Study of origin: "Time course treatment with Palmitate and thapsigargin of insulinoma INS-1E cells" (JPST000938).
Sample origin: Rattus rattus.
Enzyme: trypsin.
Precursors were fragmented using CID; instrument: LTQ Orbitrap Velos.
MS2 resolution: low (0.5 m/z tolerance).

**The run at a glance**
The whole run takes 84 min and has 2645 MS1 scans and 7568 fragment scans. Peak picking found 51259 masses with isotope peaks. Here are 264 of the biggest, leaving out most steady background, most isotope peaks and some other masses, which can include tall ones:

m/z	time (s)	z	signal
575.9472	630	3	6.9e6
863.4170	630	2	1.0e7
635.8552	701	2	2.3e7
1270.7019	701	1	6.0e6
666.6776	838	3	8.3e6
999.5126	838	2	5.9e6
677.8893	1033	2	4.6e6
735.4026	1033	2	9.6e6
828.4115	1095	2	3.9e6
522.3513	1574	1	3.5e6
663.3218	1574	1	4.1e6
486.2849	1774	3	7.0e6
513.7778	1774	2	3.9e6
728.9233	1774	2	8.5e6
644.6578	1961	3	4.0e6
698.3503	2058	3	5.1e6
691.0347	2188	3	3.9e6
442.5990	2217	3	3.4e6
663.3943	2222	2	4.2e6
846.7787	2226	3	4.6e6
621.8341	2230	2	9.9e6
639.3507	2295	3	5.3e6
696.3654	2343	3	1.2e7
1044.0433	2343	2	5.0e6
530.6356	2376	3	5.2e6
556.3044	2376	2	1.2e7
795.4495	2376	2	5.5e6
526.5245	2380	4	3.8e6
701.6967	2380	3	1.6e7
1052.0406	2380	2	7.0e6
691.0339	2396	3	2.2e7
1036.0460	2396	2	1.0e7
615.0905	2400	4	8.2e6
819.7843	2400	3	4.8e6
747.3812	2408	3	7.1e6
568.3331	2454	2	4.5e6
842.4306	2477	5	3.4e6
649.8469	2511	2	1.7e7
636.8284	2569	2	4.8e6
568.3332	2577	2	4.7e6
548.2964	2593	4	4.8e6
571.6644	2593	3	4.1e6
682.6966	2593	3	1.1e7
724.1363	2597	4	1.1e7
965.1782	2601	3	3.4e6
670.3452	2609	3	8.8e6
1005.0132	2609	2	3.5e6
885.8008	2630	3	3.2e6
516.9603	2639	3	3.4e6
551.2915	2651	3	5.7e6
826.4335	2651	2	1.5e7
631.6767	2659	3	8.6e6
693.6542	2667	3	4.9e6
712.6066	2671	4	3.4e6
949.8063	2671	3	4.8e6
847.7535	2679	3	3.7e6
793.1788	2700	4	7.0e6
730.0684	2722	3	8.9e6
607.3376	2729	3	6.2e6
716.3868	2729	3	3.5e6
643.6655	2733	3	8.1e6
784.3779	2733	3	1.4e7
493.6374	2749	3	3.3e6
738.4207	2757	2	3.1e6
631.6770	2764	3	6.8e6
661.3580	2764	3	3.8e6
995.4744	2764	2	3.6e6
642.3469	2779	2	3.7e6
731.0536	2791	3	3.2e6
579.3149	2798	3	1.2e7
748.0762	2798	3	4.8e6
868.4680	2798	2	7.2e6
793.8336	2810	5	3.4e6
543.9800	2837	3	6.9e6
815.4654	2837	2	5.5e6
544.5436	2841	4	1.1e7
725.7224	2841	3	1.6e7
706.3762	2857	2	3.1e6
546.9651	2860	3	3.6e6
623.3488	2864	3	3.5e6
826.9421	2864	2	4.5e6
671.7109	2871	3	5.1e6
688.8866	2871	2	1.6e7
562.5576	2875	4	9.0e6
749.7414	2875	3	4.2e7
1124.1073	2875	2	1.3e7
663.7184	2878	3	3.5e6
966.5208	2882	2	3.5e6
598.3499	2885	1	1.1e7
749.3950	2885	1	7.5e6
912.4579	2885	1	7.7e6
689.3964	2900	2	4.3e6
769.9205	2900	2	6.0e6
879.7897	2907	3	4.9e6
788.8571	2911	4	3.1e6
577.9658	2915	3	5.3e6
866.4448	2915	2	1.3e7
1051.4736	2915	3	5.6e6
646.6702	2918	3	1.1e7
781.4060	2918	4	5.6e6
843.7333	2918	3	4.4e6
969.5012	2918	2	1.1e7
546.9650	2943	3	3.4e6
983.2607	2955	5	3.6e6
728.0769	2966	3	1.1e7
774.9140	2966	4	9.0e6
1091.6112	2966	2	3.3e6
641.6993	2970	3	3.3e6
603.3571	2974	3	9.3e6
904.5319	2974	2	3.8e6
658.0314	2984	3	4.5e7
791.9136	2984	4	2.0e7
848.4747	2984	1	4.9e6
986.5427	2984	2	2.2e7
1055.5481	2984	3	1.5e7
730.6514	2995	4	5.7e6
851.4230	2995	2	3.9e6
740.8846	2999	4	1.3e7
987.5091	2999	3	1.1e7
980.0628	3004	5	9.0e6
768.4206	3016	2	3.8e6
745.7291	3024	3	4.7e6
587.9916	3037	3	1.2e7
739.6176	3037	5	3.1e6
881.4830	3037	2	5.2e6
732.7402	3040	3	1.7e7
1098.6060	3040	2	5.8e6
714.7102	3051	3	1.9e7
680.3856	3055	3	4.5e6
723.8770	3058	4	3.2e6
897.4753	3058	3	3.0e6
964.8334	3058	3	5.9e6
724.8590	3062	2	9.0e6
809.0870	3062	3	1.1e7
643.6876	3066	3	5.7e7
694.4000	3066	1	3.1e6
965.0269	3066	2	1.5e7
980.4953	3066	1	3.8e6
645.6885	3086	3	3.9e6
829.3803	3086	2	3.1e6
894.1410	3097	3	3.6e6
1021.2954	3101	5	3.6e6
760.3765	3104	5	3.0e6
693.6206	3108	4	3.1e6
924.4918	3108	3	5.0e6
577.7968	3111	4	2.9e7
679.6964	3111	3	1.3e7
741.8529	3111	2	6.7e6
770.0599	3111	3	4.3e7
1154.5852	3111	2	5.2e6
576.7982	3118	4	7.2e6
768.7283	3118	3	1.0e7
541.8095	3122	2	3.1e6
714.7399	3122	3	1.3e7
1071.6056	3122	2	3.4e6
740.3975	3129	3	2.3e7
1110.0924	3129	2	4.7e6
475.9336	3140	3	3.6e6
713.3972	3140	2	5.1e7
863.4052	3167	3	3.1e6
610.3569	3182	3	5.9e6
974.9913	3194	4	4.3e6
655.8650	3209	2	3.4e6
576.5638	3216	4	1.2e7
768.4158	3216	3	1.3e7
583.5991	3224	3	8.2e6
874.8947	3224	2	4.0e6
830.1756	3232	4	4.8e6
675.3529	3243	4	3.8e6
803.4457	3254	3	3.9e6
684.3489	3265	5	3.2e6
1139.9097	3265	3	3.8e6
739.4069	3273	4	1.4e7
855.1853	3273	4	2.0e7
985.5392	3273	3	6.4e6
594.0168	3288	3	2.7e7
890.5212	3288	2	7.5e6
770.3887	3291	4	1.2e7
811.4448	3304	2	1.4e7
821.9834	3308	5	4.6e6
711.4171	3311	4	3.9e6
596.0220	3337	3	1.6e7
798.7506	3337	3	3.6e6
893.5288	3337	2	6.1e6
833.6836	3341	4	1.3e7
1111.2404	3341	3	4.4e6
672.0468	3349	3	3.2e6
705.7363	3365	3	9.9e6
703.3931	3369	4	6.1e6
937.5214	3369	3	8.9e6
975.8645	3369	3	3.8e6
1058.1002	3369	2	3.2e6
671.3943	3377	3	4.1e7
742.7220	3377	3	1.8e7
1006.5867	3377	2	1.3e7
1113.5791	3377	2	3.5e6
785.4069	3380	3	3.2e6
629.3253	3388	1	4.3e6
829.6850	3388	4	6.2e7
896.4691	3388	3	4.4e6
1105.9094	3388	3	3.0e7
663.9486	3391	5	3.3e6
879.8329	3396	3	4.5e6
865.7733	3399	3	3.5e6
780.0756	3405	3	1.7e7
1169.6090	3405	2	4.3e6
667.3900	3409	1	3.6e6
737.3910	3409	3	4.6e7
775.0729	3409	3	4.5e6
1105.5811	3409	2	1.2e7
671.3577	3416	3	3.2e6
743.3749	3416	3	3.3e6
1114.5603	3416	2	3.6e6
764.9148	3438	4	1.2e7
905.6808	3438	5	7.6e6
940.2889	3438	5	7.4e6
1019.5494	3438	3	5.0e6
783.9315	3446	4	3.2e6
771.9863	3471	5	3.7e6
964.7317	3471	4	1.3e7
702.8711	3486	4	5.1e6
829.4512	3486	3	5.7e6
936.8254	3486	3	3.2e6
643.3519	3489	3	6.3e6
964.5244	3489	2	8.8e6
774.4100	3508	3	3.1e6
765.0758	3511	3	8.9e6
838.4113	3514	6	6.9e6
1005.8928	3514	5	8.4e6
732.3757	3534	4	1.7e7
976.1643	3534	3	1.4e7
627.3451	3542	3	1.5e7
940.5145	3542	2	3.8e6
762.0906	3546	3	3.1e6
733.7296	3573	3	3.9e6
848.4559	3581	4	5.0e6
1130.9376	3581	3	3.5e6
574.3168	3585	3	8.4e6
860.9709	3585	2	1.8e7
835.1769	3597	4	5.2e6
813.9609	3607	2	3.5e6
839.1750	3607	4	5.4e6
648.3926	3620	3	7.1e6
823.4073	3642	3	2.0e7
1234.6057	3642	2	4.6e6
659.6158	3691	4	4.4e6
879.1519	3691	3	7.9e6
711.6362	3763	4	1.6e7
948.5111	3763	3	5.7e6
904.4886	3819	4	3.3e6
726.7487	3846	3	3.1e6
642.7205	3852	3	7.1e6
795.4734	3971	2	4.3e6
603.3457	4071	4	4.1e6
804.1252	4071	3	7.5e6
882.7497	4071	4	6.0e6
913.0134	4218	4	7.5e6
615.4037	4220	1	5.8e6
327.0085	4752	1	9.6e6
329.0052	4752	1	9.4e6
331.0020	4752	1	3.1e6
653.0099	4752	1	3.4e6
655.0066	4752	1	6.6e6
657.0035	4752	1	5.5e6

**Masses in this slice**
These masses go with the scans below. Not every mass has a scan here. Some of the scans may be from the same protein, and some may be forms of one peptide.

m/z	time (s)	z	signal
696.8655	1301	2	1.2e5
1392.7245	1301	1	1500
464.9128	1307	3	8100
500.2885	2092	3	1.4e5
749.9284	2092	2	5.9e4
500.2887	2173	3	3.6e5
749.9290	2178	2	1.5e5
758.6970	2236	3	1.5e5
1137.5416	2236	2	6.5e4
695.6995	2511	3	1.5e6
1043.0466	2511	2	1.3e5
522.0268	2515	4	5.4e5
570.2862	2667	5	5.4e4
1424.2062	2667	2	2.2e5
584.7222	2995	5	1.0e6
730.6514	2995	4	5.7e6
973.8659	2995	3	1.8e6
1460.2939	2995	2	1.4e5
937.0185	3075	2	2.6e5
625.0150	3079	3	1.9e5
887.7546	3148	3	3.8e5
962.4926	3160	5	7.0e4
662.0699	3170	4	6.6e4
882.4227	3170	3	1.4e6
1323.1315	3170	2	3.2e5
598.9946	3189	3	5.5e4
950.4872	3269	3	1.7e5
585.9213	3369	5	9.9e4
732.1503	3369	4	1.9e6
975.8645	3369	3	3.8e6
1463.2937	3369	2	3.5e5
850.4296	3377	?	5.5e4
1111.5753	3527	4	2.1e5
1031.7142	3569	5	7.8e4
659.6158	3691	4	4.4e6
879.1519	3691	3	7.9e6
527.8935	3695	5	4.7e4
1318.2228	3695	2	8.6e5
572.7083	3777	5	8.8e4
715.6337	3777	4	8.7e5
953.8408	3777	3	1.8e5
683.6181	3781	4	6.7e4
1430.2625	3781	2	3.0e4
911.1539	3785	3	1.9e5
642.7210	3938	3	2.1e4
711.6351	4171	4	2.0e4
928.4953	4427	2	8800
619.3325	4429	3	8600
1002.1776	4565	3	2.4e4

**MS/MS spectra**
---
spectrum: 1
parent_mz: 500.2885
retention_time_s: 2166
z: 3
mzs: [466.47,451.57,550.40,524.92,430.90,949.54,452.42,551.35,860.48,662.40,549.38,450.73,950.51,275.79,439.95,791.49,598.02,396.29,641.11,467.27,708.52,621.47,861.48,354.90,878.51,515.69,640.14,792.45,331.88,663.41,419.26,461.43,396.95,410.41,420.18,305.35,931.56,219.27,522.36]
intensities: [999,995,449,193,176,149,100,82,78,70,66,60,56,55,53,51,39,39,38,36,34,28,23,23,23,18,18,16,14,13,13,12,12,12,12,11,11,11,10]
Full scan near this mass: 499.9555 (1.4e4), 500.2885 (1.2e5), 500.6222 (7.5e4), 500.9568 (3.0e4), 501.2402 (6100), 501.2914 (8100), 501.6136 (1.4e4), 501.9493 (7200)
Best match: (itraq8)-DEIESAVK(itraq8) [99%]
Source protein: Tryptophan--tRNA ligase, cytoplasmic (Wars1, Q6P7B0, Rattus norvegicus)
Annotation: {"451.57": "y1", "550.40": "y2", "275.79": "y2^2", "621.47": "y3", "708.52": "y4", "354.90": "y4^2", "549.38": "b2", "662.40": "b3", "791.49": "b4", "396.29": "b4^2", "878.51": "b5", "439.95": "b5^2", "949.54": "b6", "524.92": "b7^2", "860.48": "b5-H2O", "430.90": "b5-H2O^2", "466.47": "b6-H2O^2", "452.42": "y1 iso1", "551.35": "y2 iso1", "663.41": "b3 iso1", "792.45": "b4 iso1", "861.48": "b5-H2O iso1"}

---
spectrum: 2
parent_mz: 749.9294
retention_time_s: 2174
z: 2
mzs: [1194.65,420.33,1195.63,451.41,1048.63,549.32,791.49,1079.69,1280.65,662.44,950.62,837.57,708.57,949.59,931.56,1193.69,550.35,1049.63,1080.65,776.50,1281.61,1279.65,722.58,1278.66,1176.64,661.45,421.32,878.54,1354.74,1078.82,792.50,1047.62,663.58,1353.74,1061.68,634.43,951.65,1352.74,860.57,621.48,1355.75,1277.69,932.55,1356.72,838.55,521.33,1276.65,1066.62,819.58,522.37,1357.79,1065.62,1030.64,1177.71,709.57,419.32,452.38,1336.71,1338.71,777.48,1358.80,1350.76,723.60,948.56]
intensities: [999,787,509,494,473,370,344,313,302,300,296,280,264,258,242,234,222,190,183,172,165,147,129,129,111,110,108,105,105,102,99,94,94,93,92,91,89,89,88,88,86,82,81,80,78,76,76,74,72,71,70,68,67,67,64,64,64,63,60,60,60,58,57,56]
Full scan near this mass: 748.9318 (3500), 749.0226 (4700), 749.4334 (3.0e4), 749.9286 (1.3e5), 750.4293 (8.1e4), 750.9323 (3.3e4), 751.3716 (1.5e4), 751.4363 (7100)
The same neutral mass as scan 1, in a different charge state and at about the same time. Recurring here: scan 1's b2, b3, b4, b5, b6, y1, y3 and y4.
Best match: (itraq8)-DEIESAVK(itraq8) [99%]
Source protein: Tryptophan--tRNA ligase, cytoplasmic (Wars1, Q6P7B0, Rattus norvegicus)
Annotation: {"451.41": "y1", "621.48": "y3", "708.57": "y4", "837.57": "y5", "419.32": "y5^2", "950.62": "y6", "1079.69": "y7", "420.33": "b1", "549.32": "b2", "662.44": "b3", "791.49": "b4", "878.54": "b5", "949.59": "b6", "1048.63": "b7", "819.58": "y5-H2O", "1061.68": "y7-H2O", "860.57": "b5-H2O", "931.56": "b6-H2O", "1030.64": "b7-H2O", "521.33": "a2", "634.43": "a3", "421.32": "b1 iso1", "452.38": "y1 iso1", "663.58": "b3 iso1", "709.57": "y4 iso1", "792.50": "b4 iso1", "838.55": "y5 iso1", "932.55": "b6-H2O iso1", "951.65": "y6 iso1", "1049.63": "b7 iso1", "1080.65": "y7 iso1"}

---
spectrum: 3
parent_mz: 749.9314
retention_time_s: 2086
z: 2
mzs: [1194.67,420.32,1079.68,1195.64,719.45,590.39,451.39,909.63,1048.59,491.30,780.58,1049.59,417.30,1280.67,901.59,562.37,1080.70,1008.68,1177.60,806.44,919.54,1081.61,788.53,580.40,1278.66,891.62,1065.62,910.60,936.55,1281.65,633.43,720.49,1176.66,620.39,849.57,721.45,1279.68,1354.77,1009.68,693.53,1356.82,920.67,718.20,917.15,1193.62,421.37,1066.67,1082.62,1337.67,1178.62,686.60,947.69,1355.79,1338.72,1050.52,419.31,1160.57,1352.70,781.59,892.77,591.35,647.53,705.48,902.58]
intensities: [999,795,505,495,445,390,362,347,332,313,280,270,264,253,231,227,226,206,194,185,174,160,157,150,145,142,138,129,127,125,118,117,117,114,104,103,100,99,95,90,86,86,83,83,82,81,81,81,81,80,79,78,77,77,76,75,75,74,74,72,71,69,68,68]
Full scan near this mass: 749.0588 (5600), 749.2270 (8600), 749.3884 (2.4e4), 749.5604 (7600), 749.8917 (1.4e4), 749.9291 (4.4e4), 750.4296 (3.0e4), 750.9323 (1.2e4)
Best match: (itraq8)-DAVESIEK(itraq8) [99%]
Source protein: alpha-1,2-Mannosidase (Edem2, A6KI53, Rattus norvegicus)
Annotation: {"451.39": "y1", "580.40": "y2", "693.53": "y3", "780.58": "y4", "909.63": "y5", "1008.68": "y6", "1079.68": "y7", "420.32": "b1", "491.30": "b2", "590.39": "b3", "719.45": "b4", "806.44": "b5", "919.54": "b6", "1048.59": "b7", "788.53": "b5-H2O", "901.59": "b6-H2O", "562.37": "a3 or y2-H2O", "421.37": "b1 iso1", "591.35": "b3 iso1", "720.49": "b4 iso1", "781.59": "y4 iso1", "910.60": "y5 iso1", "920.67": "b6 iso1", "1009.68": "y6 iso1", "1049.59": "b7 iso1", "1080.70": "y7 iso1"}

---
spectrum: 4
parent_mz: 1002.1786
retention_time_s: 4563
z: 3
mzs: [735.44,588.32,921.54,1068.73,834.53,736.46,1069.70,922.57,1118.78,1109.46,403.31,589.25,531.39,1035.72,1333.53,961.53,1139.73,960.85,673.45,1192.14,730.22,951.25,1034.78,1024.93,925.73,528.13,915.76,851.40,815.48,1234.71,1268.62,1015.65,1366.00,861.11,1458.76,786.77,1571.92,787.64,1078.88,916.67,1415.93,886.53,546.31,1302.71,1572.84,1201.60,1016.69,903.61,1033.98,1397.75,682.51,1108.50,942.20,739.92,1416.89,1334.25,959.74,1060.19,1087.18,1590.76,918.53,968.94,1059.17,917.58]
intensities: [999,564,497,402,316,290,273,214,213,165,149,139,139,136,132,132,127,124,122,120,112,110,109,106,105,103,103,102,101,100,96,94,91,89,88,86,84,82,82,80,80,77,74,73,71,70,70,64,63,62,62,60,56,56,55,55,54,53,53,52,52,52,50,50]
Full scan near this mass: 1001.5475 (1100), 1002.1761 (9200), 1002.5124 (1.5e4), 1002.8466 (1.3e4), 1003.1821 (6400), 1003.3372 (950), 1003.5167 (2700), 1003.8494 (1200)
Best match: (itraq8)-QITDLVDQSIQINAHCFVVTADNR [15%] or (itraq8)-AELPPEVVQQMEDRRDSMLETAR [15%] or anything else [70%]
Source protein: Neurobeachin (Nbea, A0A8I6AP41, Rattus norvegicus), if the peptide is right
Annotation, assuming the first: {"921.54": "y8", "730.22": "y13^2", "851.40": "y15^2", "786.77": "y21^3", "546.31": "b2", "1415.93": "b23^2", "903.61": "y8-H2O"}

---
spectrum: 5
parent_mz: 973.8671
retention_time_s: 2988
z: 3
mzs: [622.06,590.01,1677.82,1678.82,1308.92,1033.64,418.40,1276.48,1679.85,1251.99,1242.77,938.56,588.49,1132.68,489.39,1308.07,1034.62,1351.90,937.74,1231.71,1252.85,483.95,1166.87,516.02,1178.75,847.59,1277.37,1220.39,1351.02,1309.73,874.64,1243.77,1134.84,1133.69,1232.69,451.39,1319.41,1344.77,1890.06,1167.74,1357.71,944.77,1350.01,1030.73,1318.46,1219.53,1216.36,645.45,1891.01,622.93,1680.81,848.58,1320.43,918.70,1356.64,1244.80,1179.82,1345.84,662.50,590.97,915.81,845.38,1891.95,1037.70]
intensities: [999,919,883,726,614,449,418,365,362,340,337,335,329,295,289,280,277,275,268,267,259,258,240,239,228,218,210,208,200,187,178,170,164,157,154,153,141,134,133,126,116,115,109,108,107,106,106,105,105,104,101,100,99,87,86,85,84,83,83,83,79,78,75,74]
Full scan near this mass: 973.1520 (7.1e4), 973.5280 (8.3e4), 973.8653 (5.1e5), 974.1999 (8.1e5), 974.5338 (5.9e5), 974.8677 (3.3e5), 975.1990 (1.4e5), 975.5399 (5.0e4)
Best match: (itraq8)-IAVGSDADVVIW(diox)DPDK(itraq8)M(ox)K(itraq8) [90%]
Source protein: Dihydropyrimidinase-related protein 1 (Crmp1, Q62950, Rattus norvegicus)
Annotation: {"451.39": "y1", "1030.73": "y3", "516.02": "y3^2", "1242.77": "y5", "622.06": "y5^2", "1357.71": "y6", "845.38": "y8^2", "1166.87": "y15^2", "1216.36": "y16^2", "1251.99": "y17^2", "418.40": "b1", "489.39": "b2", "588.49": "b3", "645.45": "b4", "847.59": "b6", "918.70": "b7", "1033.64": "b8", "1132.68": "b9", "1231.71": "b10", "1344.77": "b11", "1677.82": "b13", "1890.06": "b15", "848.58": "b6 iso1", "1034.62": "b8 iso1", "1133.69": "b9 iso1", "1232.69": "b10 iso1", "1243.77": "y5 iso1", "1345.84": "b11 iso1", "1678.82": "b13 iso1", "1891.01": "b15 iso1"}

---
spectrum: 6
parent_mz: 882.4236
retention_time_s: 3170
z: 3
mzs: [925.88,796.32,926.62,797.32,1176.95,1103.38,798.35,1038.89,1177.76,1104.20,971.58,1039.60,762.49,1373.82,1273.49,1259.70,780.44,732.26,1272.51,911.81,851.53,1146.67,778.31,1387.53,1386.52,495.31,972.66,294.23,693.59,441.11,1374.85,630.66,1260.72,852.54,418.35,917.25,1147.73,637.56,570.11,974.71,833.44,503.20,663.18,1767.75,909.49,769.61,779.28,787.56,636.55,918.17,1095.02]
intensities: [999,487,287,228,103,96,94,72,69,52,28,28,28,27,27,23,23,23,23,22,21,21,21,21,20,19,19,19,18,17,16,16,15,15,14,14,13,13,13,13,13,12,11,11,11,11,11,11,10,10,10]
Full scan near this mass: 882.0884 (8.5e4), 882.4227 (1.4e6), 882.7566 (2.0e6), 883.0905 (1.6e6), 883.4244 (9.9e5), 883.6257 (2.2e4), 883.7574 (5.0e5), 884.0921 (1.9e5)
Best match: (itraq8)-LQM(ox)SVPGILNPHEIPEEM(ox)C(cam)D [99%]
Source protein: Exportin-1 (Xpo1, Q80U96, Rattus norvegicus)
Annotation: {"441.11": "y3", "796.32": "y6", "1272.51": "y10", "1386.52": "y11", "418.35": "b1", "780.44": "b4", "1146.67": "b8", "1259.70": "b9", "1373.82": "b10", "925.88": "b14^2", "1038.89": "b16^2", "1103.38": "b17^2", "1176.95": "b18^2", "778.31": "y6-H2O", "762.49": "b4-H2O", "851.53": "a5", "779.28": "y6-H2O iso1", "797.32": "y6 iso1", "1147.73": "b8 iso1", "1260.72": "b9 iso1", "1374.85": "b10 iso1", "1387.53": "y11 iso1"}

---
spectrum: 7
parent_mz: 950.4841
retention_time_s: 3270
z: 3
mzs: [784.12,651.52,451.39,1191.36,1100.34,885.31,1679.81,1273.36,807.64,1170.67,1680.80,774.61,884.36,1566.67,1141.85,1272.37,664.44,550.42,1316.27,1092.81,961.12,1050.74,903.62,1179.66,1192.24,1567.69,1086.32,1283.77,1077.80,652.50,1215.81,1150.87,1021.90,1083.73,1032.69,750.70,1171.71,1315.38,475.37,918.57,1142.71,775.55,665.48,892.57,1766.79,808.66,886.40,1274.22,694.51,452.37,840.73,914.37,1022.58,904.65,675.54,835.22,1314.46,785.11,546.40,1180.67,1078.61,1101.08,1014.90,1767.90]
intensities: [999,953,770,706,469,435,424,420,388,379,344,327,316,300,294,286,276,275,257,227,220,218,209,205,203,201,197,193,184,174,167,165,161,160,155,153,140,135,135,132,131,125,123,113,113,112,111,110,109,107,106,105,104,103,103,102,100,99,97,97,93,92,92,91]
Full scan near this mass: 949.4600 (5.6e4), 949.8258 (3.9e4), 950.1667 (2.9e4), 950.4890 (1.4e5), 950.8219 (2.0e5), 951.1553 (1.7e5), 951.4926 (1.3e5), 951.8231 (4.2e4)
Best match: (itraq8)-AVAEVEEM(ox)C(cam)NILSM(ox)EGVTVK(itraq8) [99%]
Source protein: Glycine amidinotransferase, mitochondrial (Gatm, P50442, Rattus norvegicus)
Annotation: {"451.39": "y1", "550.42": "y2", "651.52": "y3", "750.70": "y4", "807.64": "y5", "1083.73": "y7", "1170.67": "y8", "1283.77": "y9", "475.37": "b2", "546.40": "b3", "675.54": "b4", "774.61": "b5", "903.62": "b6", "1032.69": "b7", "1179.66": "b8", "1566.67": "b11", "784.12": "b11^2", "1679.81": "b12", "840.73": "b12^2", "1766.79": "b13", "884.36": "b13^2", "1021.90": "b15^2", "1050.74": "b16^2", "1100.34": "b17^2", "1150.87": "b18^2", "918.57": "y6-H2O", "1191.36": "b19-H2O^2", "452.37": "y1 iso1", "652.50": "y3 iso1", "775.55": "b5 iso1", "808.66": "y5 iso1", "904.65": "b6 iso1", "1171.71": "y8 iso1", "1180.67": "b8 iso1", "1567.69": "b11 iso1", "1680.80": "b12 iso1", "1767.90": "b13 iso1"}

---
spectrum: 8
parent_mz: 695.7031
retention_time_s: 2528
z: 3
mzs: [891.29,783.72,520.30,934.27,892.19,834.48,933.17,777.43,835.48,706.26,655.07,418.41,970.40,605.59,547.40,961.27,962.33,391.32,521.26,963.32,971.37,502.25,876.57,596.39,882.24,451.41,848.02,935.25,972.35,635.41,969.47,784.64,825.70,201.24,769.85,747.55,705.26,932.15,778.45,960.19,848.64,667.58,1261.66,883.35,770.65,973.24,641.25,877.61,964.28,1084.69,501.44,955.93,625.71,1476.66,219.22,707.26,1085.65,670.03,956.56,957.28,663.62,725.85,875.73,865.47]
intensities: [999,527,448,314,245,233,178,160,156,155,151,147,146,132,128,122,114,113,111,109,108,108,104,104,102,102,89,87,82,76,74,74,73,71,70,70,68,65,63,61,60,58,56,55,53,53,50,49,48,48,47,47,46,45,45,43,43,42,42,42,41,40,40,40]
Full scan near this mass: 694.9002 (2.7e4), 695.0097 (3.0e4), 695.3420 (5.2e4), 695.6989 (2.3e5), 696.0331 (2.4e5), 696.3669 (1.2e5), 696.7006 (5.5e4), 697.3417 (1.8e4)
Best match: (itraq8)-LEEAEK(itraq8)AADESER [99%]
Source protein: Tropomyosin alpha-4 chain (Tpm4, P09495, Rattus norvegicus) (or a close relative)
Annotation: {"391.32": "y3", "520.30": "y4", "635.41": "y5", "706.26": "y6", "777.43": "y7", "605.59": "y8^2", "670.03": "y9^2", "769.85": "y11^2", "834.48": "y12^2", "418.41": "b1", "547.40": "b2", "747.55": "b4", "876.57": "b5", "655.07": "b6^2", "783.72": "b9^2", "848.02": "b10^2", "891.29": "b11^2", "502.25": "y4-H2O", "596.39": "y8-H2O^2", "521.26": "y4 iso1", "707.26": "y6 iso1", "778.45": "y7 iso1", "877.61": "b5 iso1"}

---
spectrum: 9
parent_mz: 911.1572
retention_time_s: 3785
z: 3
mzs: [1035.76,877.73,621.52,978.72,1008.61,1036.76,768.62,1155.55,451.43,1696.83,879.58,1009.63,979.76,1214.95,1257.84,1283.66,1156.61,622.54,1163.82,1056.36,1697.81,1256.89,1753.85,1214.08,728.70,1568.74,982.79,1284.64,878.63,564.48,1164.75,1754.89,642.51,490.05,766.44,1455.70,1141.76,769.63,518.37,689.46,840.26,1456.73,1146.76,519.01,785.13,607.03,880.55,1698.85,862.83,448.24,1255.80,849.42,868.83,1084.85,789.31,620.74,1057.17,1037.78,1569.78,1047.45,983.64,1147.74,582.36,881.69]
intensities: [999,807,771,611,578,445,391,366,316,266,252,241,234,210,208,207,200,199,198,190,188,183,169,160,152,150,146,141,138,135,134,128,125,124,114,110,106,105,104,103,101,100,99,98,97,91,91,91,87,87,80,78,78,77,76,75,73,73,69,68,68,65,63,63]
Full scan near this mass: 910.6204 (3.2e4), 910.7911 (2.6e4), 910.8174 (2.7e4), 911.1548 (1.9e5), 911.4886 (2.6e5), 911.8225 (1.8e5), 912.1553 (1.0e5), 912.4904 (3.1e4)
Best match: (itraq8)-GW(diox)GELEFGAGDLQGPLFGLK(itraq8) [85%] or anything else [15%]
Source protein: DnaJ homolog subfamily C member 11 (Dnajc11, A6IUF7, Rattus norvegicus)
Annotation: {"451.43": "y1", "564.48": "y2", "621.52": "y3", "768.62": "y4", "881.69": "y5", "978.72": "y6", "490.05": "y6^2", "1035.76": "y7", "518.37": "y7^2", "1163.82": "y8", "582.36": "y8^2", "789.31": "y13^2", "862.83": "y14^2", "766.44": "b4", "879.58": "b5", "1008.61": "b6", "1155.55": "b7", "607.03": "b8^2", "1283.66": "b9", "642.51": "b9^2", "1455.70": "b11", "728.70": "b11^2", "1568.74": "b12", "785.13": "b12^2", "1696.83": "b13", "1753.85": "b14", "877.73": "b14^2", "982.79": "b16^2", "1056.36": "b17^2", "1084.85": "b18^2", "1146.76": "y8-NH3", "840.26": "b13-H2O^2", "1255.80": "a9", "622.54": "y3 iso1", "769.63": "y4 iso1", "880.55": "b5 iso1", "979.76": "y6 iso1", "1009.63": "b6 iso1", "1036.76": "y7 iso1", "1147.74": "y8-NH3 iso1", "1156.61": "b7 iso1", "1164.75": "y8 iso1", "1284.64": "b9 iso1", "1456.73": "b11 iso1", "1569.78": "b12 iso1", "1697.81": "b13 iso1", "1754.89": "b14 iso1"}

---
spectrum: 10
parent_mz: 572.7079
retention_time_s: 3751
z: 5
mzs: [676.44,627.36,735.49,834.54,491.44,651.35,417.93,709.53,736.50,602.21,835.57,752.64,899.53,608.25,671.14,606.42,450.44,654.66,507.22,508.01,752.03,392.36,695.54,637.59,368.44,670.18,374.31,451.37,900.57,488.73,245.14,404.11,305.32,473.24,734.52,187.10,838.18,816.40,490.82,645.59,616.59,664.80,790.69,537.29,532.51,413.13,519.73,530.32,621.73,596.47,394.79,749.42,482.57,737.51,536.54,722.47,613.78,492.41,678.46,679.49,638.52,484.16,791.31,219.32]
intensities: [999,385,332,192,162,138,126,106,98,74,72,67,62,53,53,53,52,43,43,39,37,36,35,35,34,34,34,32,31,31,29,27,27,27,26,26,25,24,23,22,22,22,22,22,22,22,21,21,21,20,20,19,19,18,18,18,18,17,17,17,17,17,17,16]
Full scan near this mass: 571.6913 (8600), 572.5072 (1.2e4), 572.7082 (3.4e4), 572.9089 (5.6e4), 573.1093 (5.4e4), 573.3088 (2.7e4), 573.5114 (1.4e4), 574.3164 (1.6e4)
Best match: (itraq8)-SVDEVFGDVM(diox)K(itraq8)IFDK(itraq8)EG [85%] or anything else [15%]
Source protein: UMP-CMP kinase (Cmpk1, Q4KM73, Rattus norvegicus)
Annotation: {"637.59": "y3", "899.53": "y5", "676.44": "y12^3", "709.53": "y13^3", "392.36": "b1", "491.44": "b2", "606.42": "b3", "735.49": "b4", "834.54": "b5", "417.93": "b5^2", "734.52": "y4-H2O", "492.41": "b2 iso1", "638.52": "y3 iso1", "736.50": "b4 iso1", "835.57": "b5 iso1", "900.57": "y5 iso1"}

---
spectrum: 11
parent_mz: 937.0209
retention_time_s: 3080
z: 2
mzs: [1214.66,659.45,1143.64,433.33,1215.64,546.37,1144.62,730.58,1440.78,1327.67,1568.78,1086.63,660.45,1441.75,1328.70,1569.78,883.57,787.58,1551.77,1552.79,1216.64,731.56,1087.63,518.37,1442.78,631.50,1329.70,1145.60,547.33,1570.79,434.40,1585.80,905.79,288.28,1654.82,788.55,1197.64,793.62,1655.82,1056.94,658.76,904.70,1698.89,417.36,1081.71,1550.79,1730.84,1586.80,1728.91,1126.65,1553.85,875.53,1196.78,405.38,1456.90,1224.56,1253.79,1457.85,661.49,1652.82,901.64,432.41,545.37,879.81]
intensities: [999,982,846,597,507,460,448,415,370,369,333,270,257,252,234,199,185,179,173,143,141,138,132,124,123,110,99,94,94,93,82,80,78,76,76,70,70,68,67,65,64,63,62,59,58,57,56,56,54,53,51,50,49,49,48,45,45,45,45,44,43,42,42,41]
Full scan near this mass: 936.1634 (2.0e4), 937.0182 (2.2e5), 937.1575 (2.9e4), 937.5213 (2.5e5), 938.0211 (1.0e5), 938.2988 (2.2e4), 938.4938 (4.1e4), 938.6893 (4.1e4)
Best match: (itraq8)-QLLAGPNTDLEELR [99%]
Source protein: TBC1 domain family, member 22a (Tbc1d22a, A0A8I5ZPV1, Rattus norvegicus)
Annotation: {"288.28": "y2", "417.36": "y3", "875.53": "y7", "1086.63": "y9", "1143.64": "y10", "1214.66": "y11", "1327.67": "y12", "1440.78": "y13", "433.33": "b1", "730.58": "b4", "787.58": "b5", "1456.90": "b11", "1585.80": "b12", "1698.89": "b13", "1126.65": "y10-NH3", "1081.71": "b8-H2O", "405.38": "a1", "518.37": "a2", "631.50": "a3", "546.37": "y4 or b2", "659.45": "y5 or b3", "434.40": "b1 iso1", "731.56": "b4 iso1", "788.55": "b5 iso1", "1087.63": "y9 iso1", "1144.62": "y10 iso1", "1215.64": "y11 iso1", "1328.70": "y12 iso1", "1441.75": "y13 iso1", "1457.85": "b11 iso1", "1586.80": "b12 iso1"}

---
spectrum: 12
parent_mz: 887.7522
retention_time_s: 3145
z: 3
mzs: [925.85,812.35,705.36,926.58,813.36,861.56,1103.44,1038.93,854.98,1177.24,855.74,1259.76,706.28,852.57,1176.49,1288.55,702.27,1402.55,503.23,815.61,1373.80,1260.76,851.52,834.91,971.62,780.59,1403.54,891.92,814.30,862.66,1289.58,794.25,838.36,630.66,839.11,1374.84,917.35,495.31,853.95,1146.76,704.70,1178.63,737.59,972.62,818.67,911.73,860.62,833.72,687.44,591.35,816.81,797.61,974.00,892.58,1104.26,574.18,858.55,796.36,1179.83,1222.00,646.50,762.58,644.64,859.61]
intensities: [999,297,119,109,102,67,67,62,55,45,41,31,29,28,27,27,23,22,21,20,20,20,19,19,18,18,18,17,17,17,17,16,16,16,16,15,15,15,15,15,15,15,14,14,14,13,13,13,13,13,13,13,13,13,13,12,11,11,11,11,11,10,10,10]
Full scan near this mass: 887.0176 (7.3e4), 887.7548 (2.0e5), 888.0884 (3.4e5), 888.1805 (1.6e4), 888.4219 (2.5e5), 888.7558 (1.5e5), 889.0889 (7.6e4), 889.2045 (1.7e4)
Best match: (itraq8)-LQM(ox)SVPGILNPHEIPEEM(diox)C(cam)D [35%] or anything else [65%]
Source protein: Exportin-1 (Xpo1, Q80U96, Rattus norvegicus), if the peptide is right
Annotation: {"812.35": "y6", "1288.55": "y10", "1402.55": "y11", "1259.76": "b9", "1373.80": "b10", "925.85": "b14^2", "1103.44": "b17^2", "861.56": "b5-H2O", "813.36": "y6 iso1", "862.66": "b5-H2O iso1", "1260.76": "b9 iso1", "1289.58": "y10 iso1", "1374.84": "b10 iso1", "1403.54": "y11 iso1"}

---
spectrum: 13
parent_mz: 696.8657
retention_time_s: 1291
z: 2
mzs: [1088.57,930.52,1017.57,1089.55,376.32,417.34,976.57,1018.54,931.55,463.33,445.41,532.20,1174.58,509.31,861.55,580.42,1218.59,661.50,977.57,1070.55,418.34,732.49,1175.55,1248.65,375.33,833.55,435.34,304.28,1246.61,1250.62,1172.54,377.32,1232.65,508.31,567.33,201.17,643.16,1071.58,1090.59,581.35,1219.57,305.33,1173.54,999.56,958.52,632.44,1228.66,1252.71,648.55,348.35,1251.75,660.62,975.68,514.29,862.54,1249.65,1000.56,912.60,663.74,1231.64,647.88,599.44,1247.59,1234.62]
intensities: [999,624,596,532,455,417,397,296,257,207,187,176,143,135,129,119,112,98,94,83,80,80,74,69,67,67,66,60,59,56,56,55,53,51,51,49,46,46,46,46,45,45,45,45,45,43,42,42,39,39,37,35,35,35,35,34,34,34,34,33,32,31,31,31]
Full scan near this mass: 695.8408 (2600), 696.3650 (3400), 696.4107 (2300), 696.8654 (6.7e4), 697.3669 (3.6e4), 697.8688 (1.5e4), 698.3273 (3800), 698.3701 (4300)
Best match: (itraq8)-ASPTAEDIER [99%]
Source protein: TELO2-interacting protein 1 homolog (Tti1, A6JWU6, Rattus norvegicus)
Annotation: {"304.28": "y2", "417.34": "y3", "532.20": "y4", "930.52": "y8", "1017.57": "y9", "509.31": "y9^2", "376.32": "b1", "463.33": "b2", "661.50": "b4", "861.55": "b6", "976.57": "b7", "1218.59": "b9", "514.29": "y4-H2O", "912.60": "y8-H2O", "999.56": "y9-H2O", "445.41": "b2-H2O", "958.52": "b7-H2O", "348.35": "a1", "435.34": "a2", "732.49": "b5 or y6", "377.32": "b1 iso1", "418.34": "y3 iso1", "862.54": "b6 iso1", "931.55": "y8 iso1", "977.57": "b7 iso1", "1018.54": "y9 iso1", "1219.57": "b9 iso1"}

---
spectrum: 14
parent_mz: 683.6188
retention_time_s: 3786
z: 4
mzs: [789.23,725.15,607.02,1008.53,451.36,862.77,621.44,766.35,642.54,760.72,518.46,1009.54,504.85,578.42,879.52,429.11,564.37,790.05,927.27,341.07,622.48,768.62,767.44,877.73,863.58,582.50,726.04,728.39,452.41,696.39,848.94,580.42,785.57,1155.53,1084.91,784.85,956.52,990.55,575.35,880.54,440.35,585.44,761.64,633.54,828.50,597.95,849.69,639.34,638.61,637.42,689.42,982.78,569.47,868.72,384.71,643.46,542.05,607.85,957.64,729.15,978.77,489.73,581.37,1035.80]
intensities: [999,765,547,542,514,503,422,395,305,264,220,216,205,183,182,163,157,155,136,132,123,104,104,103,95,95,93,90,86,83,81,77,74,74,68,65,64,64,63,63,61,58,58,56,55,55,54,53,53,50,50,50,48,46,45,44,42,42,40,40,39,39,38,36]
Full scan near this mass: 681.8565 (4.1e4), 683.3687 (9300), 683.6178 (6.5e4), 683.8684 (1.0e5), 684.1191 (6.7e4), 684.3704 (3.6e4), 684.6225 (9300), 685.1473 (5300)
Same neutral mass as scan 9, at another charge and at about the same time. The peaks in common include that scan's y3, y4, y6, y7, y7^2, y8^2, y13^2 and y14^2.
Best match: (itraq8)-GW(diox)GELEFGAGDLQGPLFGLK(itraq8) [85%] or anything else [15%]
Source protein: DnaJ homolog subfamily C member 11 (Dnajc11, A6IUF7, Rattus norvegicus)
Annotation: {"451.36": "y1", "564.37": "y2", "621.44": "y3", "768.62": "y4", "978.77": "y6", "1035.80": "y7", "518.46": "y7^2", "582.50": "y8^2", "696.39": "y10^2", "725.15": "y11^2", "760.72": "y12^2", "789.23": "y13^2", "862.77": "y14^2", "927.27": "y15^2", "580.42": "b2", "637.42": "b3", "766.35": "b4", "879.52": "b5", "1008.53": "b6", "504.85": "b6^2", "1155.53": "b7", "578.42": "b7^2", "607.02": "b8^2", "642.54": "b9^2", "728.39": "b11^2", "848.94": "b13^2", "877.73": "b14^2", "990.55": "b6-H2O", "452.41": "y1 iso1", "581.37": "b2 iso1", "622.48": "y3 iso1", "767.44": "b4 iso1", "880.54": "b5 iso1", "1009.54": "b6 iso1"}

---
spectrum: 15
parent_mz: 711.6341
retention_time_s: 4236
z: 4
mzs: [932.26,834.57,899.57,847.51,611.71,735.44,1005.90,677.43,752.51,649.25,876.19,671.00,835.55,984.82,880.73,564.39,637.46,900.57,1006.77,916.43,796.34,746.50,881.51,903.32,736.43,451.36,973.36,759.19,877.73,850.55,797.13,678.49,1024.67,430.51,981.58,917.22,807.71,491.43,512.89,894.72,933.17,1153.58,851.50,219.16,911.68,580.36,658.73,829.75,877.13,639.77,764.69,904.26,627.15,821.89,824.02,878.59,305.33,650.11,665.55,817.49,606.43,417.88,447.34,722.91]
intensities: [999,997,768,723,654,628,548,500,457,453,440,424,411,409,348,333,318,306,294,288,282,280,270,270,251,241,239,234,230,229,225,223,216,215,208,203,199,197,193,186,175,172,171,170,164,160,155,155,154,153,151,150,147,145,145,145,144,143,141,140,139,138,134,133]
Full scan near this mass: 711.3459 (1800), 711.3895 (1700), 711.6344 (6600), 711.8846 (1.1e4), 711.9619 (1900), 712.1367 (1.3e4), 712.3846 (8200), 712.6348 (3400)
Against scan 10, this peptide measures about 16.00 Da lighter. Recurring here: scan 10's b2, b3, b4, b5, y3 and y5. Shifted by that mass, divided by the ion's charge: that scan's y12^3 to 671.00.
Best match: (itraq8)-SVDEVFGDVM(ox)K(itraq8)IFDK(itraq8)EG [99%]
Source protein: UMP-CMP kinase (Cmpk1, Q4KM73, Rattus norvegicus)
Annotation: {"637.46": "y3", "752.51": "y4", "899.57": "y5", "564.39": "y9^3", "932.26": "y11^2", "1005.90": "y12^2", "671.00": "y12^3", "491.43": "b2", "606.43": "b3", "735.44": "b4", "834.57": "b5", "981.58": "b6", "1153.58": "b8", "627.15": "b9^2", "916.43": "b11^2", "973.36": "b12^2", "880.73": "b15^3", "894.72": "y10-H2O^2", "736.43": "b4 iso1", "835.55": "b5 iso1", "900.57": "y5 iso1"}

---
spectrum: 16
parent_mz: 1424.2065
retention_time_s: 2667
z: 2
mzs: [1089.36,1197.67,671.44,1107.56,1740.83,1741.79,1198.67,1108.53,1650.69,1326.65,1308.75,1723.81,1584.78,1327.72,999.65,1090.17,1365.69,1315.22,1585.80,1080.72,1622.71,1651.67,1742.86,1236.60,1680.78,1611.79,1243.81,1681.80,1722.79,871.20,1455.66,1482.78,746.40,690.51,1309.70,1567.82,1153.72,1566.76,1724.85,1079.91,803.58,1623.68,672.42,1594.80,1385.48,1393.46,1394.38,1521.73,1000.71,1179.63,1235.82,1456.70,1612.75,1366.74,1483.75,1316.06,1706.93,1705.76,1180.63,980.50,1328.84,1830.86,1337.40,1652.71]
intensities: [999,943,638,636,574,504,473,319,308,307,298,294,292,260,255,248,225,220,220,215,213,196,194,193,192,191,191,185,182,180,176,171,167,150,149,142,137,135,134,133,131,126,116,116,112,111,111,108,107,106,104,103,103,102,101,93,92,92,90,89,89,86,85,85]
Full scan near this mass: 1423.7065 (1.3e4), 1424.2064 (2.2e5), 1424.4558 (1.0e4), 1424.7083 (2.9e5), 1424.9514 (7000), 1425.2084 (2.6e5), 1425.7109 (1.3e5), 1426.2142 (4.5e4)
Best match: (itraq8)-GPPDFSSDEEREPTPVLGSGASVGR [99%]
Source protein: Solute carrier family 25 member 3 (Tmpo, A0A8I6AFR4, Rattus norvegicus)
Annotation: {"690.51": "y8", "803.58": "y9", "999.65": "y11", "1197.67": "y13", "1326.65": "y14", "1482.78": "y15", "1611.79": "y16", "1740.83": "y17", "871.20": "y17^2", "1243.81": "y24^2", "671.44": "b4", "1107.56": "b8", "1236.60": "b9", "1365.69": "b10", "1521.73": "b11", "1650.69": "b12", "1179.63": "y13-H2O", "1594.80": "y16-NH3", "1723.81": "y17-NH3", "1830.86": "b14-H2O", "1089.36": "y21^2 or b8-H2O", "1308.75": "y14-H2O or b23^2", "672.42": "b4 iso1", "1000.71": "y11 iso1", "1108.53": "b8 iso1", "1180.63": "y13-H2O iso1", "1198.67": "y13 iso1", "1327.72": "y14 iso1", "1366.74": "b10 iso1", "1483.75": "y15 iso1", "1612.75": "y16 iso1", "1651.67": "b12 iso1", "1724.85": "y17-NH3 iso1", "1741.79": "y17 iso1"}

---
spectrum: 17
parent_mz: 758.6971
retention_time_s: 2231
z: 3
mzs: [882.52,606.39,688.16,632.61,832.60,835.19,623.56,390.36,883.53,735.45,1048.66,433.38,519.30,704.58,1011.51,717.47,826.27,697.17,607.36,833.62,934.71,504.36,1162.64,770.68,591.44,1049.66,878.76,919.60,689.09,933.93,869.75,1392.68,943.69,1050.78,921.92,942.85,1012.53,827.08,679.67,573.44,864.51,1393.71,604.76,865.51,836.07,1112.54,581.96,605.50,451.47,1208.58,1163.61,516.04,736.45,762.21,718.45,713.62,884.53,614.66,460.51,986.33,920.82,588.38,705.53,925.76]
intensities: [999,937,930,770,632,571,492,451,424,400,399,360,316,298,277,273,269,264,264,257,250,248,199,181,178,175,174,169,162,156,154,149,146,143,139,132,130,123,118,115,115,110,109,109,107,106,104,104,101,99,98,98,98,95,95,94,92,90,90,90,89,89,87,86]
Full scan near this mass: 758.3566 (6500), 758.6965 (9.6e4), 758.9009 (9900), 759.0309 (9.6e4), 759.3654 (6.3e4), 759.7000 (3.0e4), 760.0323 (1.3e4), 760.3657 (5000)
Best match: (itraq8)-QASLQSENTEFESESQR [99%]
Source protein: Melanoma inhibitory activity protein 2 (Mia2, A0A8I5ZSK4, Rattus norvegicus)
Annotation: {"390.36": "y3", "519.30": "y4", "606.39": "y5", "735.45": "y6", "882.52": "y7", "1011.51": "y8", "1112.54": "y9", "433.38": "b1", "504.36": "b2", "591.44": "b3", "704.58": "b4", "832.60": "b5", "919.60": "b6", "1048.66": "b7", "1162.64": "b8", "581.96": "b8^2", "632.61": "b9^2", "697.17": "b10^2", "770.68": "b11^2", "835.19": "b12^2", "878.76": "b13^2", "588.38": "y5-H2O", "864.51": "y7-H2O", "1208.58": "y10-H2O", "623.56": "b9-H2O^2", "688.16": "b10-H2O^2", "869.75": "b13-H2O^2", "607.36": "y5 iso1", "705.53": "b4 iso1", "736.45": "y6 iso1", "833.62": "b5 iso1", "883.53": "y7 iso1", "1012.53": "y8 iso1", "1049.66": "b7 iso1", "1163.61": "b8 iso1"}

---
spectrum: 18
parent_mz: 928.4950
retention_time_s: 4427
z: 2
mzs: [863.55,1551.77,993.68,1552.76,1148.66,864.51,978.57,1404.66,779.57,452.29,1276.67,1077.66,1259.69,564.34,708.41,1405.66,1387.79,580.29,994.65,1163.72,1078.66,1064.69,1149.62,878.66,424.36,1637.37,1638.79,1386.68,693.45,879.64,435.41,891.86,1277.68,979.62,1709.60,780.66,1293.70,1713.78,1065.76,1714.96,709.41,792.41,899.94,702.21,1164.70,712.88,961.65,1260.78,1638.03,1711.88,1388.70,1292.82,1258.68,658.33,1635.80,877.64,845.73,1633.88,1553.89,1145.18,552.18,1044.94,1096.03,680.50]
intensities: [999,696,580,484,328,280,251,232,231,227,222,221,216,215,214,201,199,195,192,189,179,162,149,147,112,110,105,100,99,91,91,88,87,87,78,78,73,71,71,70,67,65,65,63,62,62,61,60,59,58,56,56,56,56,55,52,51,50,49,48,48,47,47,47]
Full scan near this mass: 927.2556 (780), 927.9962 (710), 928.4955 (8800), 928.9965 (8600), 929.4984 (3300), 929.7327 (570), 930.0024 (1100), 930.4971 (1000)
Best match: (itraq8)-FQQAVDAVEEFLR [99%]
Source protein: Cytokine-like nuclear factor N-PAC (Glyr1, Q5RKH0, Rattus norvegicus)
Annotation: {"435.41": "y3", "564.34": "y4", "693.45": "y5", "792.41": "y6", "863.55": "y7", "978.57": "y8", "1077.66": "y9", "1148.66": "y10", "1276.67": "y11", "1404.66": "y12", "452.29": "b1", "580.29": "b2", "708.41": "b3", "779.57": "b4", "878.66": "b5", "993.68": "b6", "1064.69": "b7", "1163.72": "b8", "1292.82": "b9", "961.65": "y8-NH3", "1258.68": "y11-H2O", "1259.69": "y11-NH3", "1386.68": "y12-H2O", "1387.79": "y12-NH3", "1551.77": "b11-NH3", "424.36": "a1", "680.50": "a3", "709.41": "b3 iso1", "780.66": "b4 iso1", "864.51": "y7 iso1", "879.64": "b5 iso1", "979.62": "y8 iso1", "994.65": "b6 iso1", "1065.76": "b7 iso1", "1078.66": "y9 iso1", "1149.62": "y10 iso1", "1164.70": "b8 iso1", "1260.78": "y11-NH3 iso1", "1277.68": "y11 iso1", "1388.70": "y12-NH3 iso1", "1405.66": "y12 iso1", "1552.76": "b11-NH3 iso1"}

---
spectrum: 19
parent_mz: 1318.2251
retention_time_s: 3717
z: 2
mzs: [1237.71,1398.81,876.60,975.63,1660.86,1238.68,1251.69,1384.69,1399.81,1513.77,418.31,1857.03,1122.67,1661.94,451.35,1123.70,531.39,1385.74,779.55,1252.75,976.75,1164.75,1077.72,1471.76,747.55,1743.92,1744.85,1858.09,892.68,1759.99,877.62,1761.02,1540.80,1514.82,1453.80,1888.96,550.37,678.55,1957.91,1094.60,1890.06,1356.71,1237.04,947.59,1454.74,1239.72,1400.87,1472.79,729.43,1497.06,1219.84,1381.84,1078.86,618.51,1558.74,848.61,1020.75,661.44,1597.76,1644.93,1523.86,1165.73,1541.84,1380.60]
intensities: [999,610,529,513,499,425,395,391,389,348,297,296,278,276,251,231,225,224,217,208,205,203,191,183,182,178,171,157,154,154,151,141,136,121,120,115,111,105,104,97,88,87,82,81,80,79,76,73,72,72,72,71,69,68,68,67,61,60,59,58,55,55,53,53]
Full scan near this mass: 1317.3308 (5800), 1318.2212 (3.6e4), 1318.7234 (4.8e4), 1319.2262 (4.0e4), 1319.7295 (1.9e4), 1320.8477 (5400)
Best match: (itraq8)-LLSEEVFDFSSGQITQVK(itraq8) [99%]
Source protein: Exportin-1 (Xpo1, Q80U96, Rattus norvegicus)
Annotation: {"451.35": "y1", "550.37": "y2", "678.55": "y3", "779.55": "y4", "892.68": "y5", "1020.75": "y6", "1077.72": "y7", "1164.75": "y8", "1251.69": "y9", "1398.81": "y10", "1513.77": "y11", "1660.86": "y12", "1759.99": "y13", "1888.96": "y14", "418.31": "b1", "531.39": "b2", "618.51": "b3", "747.55": "b4", "876.60": "b5", "975.63": "b6", "1122.67": "b7", "1237.71": "b8", "1384.69": "b9", "1471.76": "b10", "1558.74": "b11", "1743.92": "b13", "1857.03": "b14", "1957.91": "b15", "661.44": "y3-NH3", "1381.84": "y10-NH3", "729.43": "b4-H2O", "1219.84": "b8-H2O", "1453.80": "b10-H2O", "1540.80": "b11-H2O", "1597.76": "b12-H2O", "848.61": "a5", "947.59": "a6", "1094.60": "a7", "877.62": "b5 iso1", "976.75": "b6 iso1", "1078.86": "y7 iso1", "1123.70": "b7 iso1", "1165.73": "y8 iso1", "1238.68": "b8 iso1", "1252.75": "y9 iso1", "1385.74": "b9 iso1", "1399.81": "y10 iso1", "1454.74": "b10-H2O iso1", "1472.79": "b10 iso1", "1514.82": "y11 iso1", "1661.94": "y12 iso1", "1744.85": "b13 iso1", "1761.02": "y13 iso1", "1858.09": "b14 iso1", "1890.06": "y14 iso1"}

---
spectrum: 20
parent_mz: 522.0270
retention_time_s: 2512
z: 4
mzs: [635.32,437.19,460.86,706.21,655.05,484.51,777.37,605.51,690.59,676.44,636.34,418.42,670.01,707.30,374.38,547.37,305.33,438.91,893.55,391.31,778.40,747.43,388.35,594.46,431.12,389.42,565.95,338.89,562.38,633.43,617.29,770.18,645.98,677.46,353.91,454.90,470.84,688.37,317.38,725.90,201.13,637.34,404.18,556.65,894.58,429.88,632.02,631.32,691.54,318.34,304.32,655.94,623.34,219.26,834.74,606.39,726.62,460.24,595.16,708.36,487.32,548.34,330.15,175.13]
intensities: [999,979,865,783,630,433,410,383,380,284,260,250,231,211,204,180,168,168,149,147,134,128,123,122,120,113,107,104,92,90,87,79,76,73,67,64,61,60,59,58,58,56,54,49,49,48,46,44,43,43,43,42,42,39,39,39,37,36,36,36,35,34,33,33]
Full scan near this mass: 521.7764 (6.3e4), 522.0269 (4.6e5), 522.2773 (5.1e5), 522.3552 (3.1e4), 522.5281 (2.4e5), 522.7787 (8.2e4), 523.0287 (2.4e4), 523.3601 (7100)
The same neutral mass as scan 8, at another charge and at about the same time. The peaks in common include that scan's b4, b6^2, y3, y5, y6, y7, y8^2 and y9^2.
Best match: (itraq8)-LEEAEK(itraq8)AADESER [99%]
Source protein: Tropomyosin alpha-4 chain (Tpm4, P09495, Rattus norvegicus) (or a close relative)
Annotation: {"175.13": "y1", "304.32": "y2", "391.31": "y3", "635.32": "y5", "706.21": "y6", "353.91": "y6^2", "777.37": "y7", "605.51": "y8^2", "670.01": "y9^2", "418.42": "b1", "547.37": "b2", "676.44": "b3", "338.89": "b3^2", "747.43": "b4", "438.91": "b5^2", "655.05": "b6^2", "690.59": "b7^2", "725.90": "b8^2", "617.29": "y5-H2O", "688.37": "y6-H2O", "548.34": "b2 iso1", "636.34": "y5 iso1", "677.46": "b3 iso1", "707.30": "y6 iso1", "778.40": "y7 iso1"}

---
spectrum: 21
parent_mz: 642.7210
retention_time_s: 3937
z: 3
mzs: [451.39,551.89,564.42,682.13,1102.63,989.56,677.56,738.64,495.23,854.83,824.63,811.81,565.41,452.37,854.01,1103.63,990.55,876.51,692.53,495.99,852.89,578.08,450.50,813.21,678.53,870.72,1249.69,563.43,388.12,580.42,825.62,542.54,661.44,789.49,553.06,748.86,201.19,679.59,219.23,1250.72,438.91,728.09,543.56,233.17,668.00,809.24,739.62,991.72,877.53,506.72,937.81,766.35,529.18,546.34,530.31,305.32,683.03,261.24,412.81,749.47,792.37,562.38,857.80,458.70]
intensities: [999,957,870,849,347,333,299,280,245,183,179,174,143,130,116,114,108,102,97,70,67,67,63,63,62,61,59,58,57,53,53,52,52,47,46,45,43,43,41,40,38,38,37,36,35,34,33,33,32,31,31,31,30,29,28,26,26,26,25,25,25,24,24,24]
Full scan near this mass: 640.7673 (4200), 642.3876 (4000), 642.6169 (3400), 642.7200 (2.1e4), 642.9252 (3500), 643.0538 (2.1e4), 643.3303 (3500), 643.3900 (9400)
Best match: (itraq8)-DNNDLLLFILK(itraq8) [99%]
Source protein: DNA replication licensing factor MCM2 (Mcm2, D3ZP96, Rattus norvegicus)
Annotation: {"451.39": "y1", "564.42": "y2", "677.56": "y3", "824.63": "y4", "412.81": "y4^2", "937.81": "y5", "876.51": "b5", "438.91": "b5^2", "989.56": "b6", "495.23": "b6^2", "1102.63": "b7", "551.89": "b7^2", "1249.69": "b8", "682.13": "b9^2", "738.64": "b10^2", "452.37": "y1 iso1", "565.41": "y2 iso1", "678.53": "y3 iso1", "825.62": "y4 iso1", "877.53": "b5 iso1", "990.55": "b6 iso1", "1103.63": "b7 iso1", "1250.72": "b8 iso1"}

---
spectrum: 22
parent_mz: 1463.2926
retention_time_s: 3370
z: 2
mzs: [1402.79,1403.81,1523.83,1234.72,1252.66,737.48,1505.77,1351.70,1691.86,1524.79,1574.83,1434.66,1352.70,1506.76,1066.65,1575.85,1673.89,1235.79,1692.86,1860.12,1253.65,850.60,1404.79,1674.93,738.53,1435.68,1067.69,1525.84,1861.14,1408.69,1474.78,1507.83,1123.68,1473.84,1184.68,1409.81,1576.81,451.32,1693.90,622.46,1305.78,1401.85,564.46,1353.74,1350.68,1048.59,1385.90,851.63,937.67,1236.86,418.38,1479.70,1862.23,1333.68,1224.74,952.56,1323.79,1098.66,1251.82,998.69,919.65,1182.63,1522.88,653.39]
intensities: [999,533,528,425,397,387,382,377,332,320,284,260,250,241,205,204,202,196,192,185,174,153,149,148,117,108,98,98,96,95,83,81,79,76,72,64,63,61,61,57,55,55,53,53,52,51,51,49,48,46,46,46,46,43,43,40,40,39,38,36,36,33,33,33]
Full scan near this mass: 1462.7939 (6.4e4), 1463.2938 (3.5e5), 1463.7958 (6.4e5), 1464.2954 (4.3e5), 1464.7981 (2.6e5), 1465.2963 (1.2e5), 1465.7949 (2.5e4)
Best match: (itraq8)-LGFDISEGEVTAPAPATC(cam)QILK(itraq8) [99%]
Source protein: Phospholysine phosphohistidine inorganic pyrophosphate phosphatase (Lhpp, Q5I0D5, Rattus norvegicus)
Annotation: {"451.32": "y1", "564.46": "y2", "1234.72": "y8", "1305.78": "y9", "1402.79": "y10", "1473.84": "y11", "1574.83": "y12", "1860.12": "y15", "418.38": "b1", "622.46": "b3", "737.48": "b4", "850.60": "b5", "937.67": "b6", "1123.68": "b8", "1252.66": "b9", "1351.70": "b10", "1523.83": "b12", "1691.86": "b14", "1385.90": "y10-NH3", "919.65": "b6-H2O", "1333.68": "b10-H2O", "1434.66": "b11-H2O", "1505.77": "b12-H2O", "1224.74": "a9", "1323.79": "a10", "1066.65": "y6 or b7", "1673.89": "y13 or b14-H2O", "738.53": "b4 iso1", "851.63": "b5 iso1", "1235.79": "y8 iso1", "1253.65": "b9 iso1", "1352.70": "b10 iso1", "1403.81": "y10 iso1", "1435.68": "b11-H2O iso1", "1474.78": "y11 iso1", "1506.76": "b12-H2O iso1", "1524.79": "b12 iso1", "1575.85": "y12 iso1", "1692.86": "b14 iso1", "1861.14": "y15 iso1"}

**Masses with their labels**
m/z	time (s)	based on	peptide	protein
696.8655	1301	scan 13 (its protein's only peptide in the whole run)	(itraq8)-ASPTAEDIER	Tti1 (rests on one peptide)
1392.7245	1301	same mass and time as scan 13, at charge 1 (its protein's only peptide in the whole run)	(itraq8)-ASPTAEDIER	Tti1 (rests on one peptide)
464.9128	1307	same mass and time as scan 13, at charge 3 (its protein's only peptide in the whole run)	(itraq8)-ASPTAEDIER	Tti1 (rests on one peptide)
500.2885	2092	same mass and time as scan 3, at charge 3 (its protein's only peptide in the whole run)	(itraq8)-DAVESIEK(itraq8)	Edem2 (rests on one peptide)
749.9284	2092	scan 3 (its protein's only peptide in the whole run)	(itraq8)-DAVESIEK(itraq8)	Edem2 (rests on one peptide)
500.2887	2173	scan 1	(itraq8)-DEIESAVK(itraq8)	Wars1
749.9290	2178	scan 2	(itraq8)-DEIESAVK(itraq8)	Wars1
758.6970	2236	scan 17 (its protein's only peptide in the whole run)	(itraq8)-QASLQSENTEFESESQR	Mia2 (rests on one peptide)
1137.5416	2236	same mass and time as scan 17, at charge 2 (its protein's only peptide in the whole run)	(itraq8)-QASLQSENTEFESESQR	Mia2 (rests on one peptide)
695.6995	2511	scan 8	(itraq8)-LEEAEK(itraq8)AADESER	Tpm4 (or a close relative)
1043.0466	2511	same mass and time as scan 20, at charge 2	(itraq8)-LEEAEK(itraq8)AADESER	Tpm4 (or a close relative)
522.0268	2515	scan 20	(itraq8)-LEEAEK(itraq8)AADESER	Tpm4 (or a close relative)
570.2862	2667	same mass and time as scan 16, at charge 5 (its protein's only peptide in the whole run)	(itraq8)-GPPDFSSDEEREPTPVLGSGASVGR	Tmpo (rests on one peptide)
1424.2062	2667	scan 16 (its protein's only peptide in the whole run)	(itraq8)-GPPDFSSDEEREPTPVLGSGASVGR	Tmpo (rests on one peptide)
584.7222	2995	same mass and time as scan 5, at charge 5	(itraq8)-IAVGSDADVVIW(diox)DPDK(itraq8)M(ox)K(itraq8)	Crmp1
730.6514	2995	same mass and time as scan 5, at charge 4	(itraq8)-IAVGSDADVVIW(diox)DPDK(itraq8)M(ox)K(itraq8)	Crmp1
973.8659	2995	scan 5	(itraq8)-IAVGSDADVVIW(diox)DPDK(itraq8)M(ox)K(itraq8)	Crmp1
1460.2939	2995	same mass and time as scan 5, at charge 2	(itraq8)-IAVGSDADVVIW(diox)DPDK(itraq8)M(ox)K(itraq8)	Crmp1
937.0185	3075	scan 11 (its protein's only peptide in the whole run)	(itraq8)-QLLAGPNTDLEELR	Tbc1d22a (rests on one peptide)
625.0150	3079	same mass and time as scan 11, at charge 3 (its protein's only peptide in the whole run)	(itraq8)-QLLAGPNTDLEELR	Tbc1d22a (rests on one peptide)
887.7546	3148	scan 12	(itraq8)-LQM(ox)SVPGILNPHEIPEEM(diox)C(cam)D (only a guess)	Xpo1, if the peptide is right
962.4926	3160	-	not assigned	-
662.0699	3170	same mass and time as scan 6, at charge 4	(itraq8)-LQM(ox)SVPGILNPHEIPEEM(ox)C(cam)D	Xpo1
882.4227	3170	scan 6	(itraq8)-LQM(ox)SVPGILNPHEIPEEM(ox)C(cam)D	Xpo1
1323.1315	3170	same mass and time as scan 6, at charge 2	(itraq8)-LQM(ox)SVPGILNPHEIPEEM(ox)C(cam)D	Xpo1
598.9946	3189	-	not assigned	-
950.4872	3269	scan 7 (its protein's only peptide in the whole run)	(itraq8)-AVAEVEEM(ox)C(cam)NILSM(ox)EGVTVK(itraq8)	Gatm (rests on one peptide)
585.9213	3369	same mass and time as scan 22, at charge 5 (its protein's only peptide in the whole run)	(itraq8)-LGFDISEGEVTAPAPATC(cam)QILK(itraq8)	Lhpp (rests on one peptide)
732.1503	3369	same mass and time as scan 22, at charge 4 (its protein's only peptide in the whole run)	(itraq8)-LGFDISEGEVTAPAPATC(cam)QILK(itraq8)	Lhpp (rests on one peptide)
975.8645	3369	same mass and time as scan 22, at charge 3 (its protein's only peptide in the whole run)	(itraq8)-LGFDISEGEVTAPAPATC(cam)QILK(itraq8)	Lhpp (rests on one peptide)
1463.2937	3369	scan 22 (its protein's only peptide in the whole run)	(itraq8)-LGFDISEGEVTAPAPATC(cam)QILK(itraq8)	Lhpp (rests on one peptide)
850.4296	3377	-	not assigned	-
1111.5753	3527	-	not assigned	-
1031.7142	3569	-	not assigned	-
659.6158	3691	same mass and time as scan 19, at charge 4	(itraq8)-LLSEEVFDFSSGQITQVK(itraq8)	Xpo1
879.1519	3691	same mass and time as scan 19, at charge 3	(itraq8)-LLSEEVFDFSSGQITQVK(itraq8)	Xpo1
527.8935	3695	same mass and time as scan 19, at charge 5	(itraq8)-LLSEEVFDFSSGQITQVK(itraq8)	Xpo1
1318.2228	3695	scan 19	(itraq8)-LLSEEVFDFSSGQITQVK(itraq8)	Xpo1
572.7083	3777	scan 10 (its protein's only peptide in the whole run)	(itraq8)-SVDEVFGDVM(diox)K(itraq8)IFDK(itraq8)EG	Cmpk1 (rests on one peptide)
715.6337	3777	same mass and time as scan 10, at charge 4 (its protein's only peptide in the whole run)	(itraq8)-SVDEVFGDVM(diox)K(itraq8)IFDK(itraq8)EG	Cmpk1 (rests on one peptide)
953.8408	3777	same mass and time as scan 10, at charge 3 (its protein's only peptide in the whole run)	(itraq8)-SVDEVFGDVM(diox)K(itraq8)IFDK(itraq8)EG	Cmpk1 (rests on one peptide)
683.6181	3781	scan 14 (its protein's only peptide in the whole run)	(itraq8)-GW(diox)GELEFGAGDLQGPLFGLK(itraq8)	Dnajc11 (rests on one peptide)
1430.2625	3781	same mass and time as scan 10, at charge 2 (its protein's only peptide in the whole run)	(itraq8)-SVDEVFGDVM(diox)K(itraq8)IFDK(itraq8)EG	Cmpk1 (rests on one peptide)
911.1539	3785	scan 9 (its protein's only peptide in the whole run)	(itraq8)-GW(diox)GELEFGAGDLQGPLFGLK(itraq8)	Dnajc11 (rests on one peptide)
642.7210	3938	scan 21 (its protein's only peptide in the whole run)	(itraq8)-DNNDLLLFILK(itraq8)	Mcm2 (rests on one peptide)
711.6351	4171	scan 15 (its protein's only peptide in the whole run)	(itraq8)-SVDEVFGDVM(ox)K(itraq8)IFDK(itraq8)EG	Cmpk1 (rests on one peptide)
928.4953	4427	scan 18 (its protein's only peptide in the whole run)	(itraq8)-FQQAVDAVEEFLR	Glyr1 (rests on one peptide)
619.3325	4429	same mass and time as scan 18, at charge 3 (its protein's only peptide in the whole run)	(itraq8)-FQQAVDAVEEFLR	Glyr1 (rests on one peptide)
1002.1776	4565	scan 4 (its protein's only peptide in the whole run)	(itraq8)-QITDLVDQSIQINAHCFVVTADNR (only a guess)	Nbea, if the peptide is right (rests on one peptide)

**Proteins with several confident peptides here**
- Scans 6 and 19: 2 peptides of Exportin-1 (Xpo1, Q80U96, Rattus norvegicus). These scans cover residues 173-190 and 1052-1071 of its 1071 residues. Scan 12 may belong here too.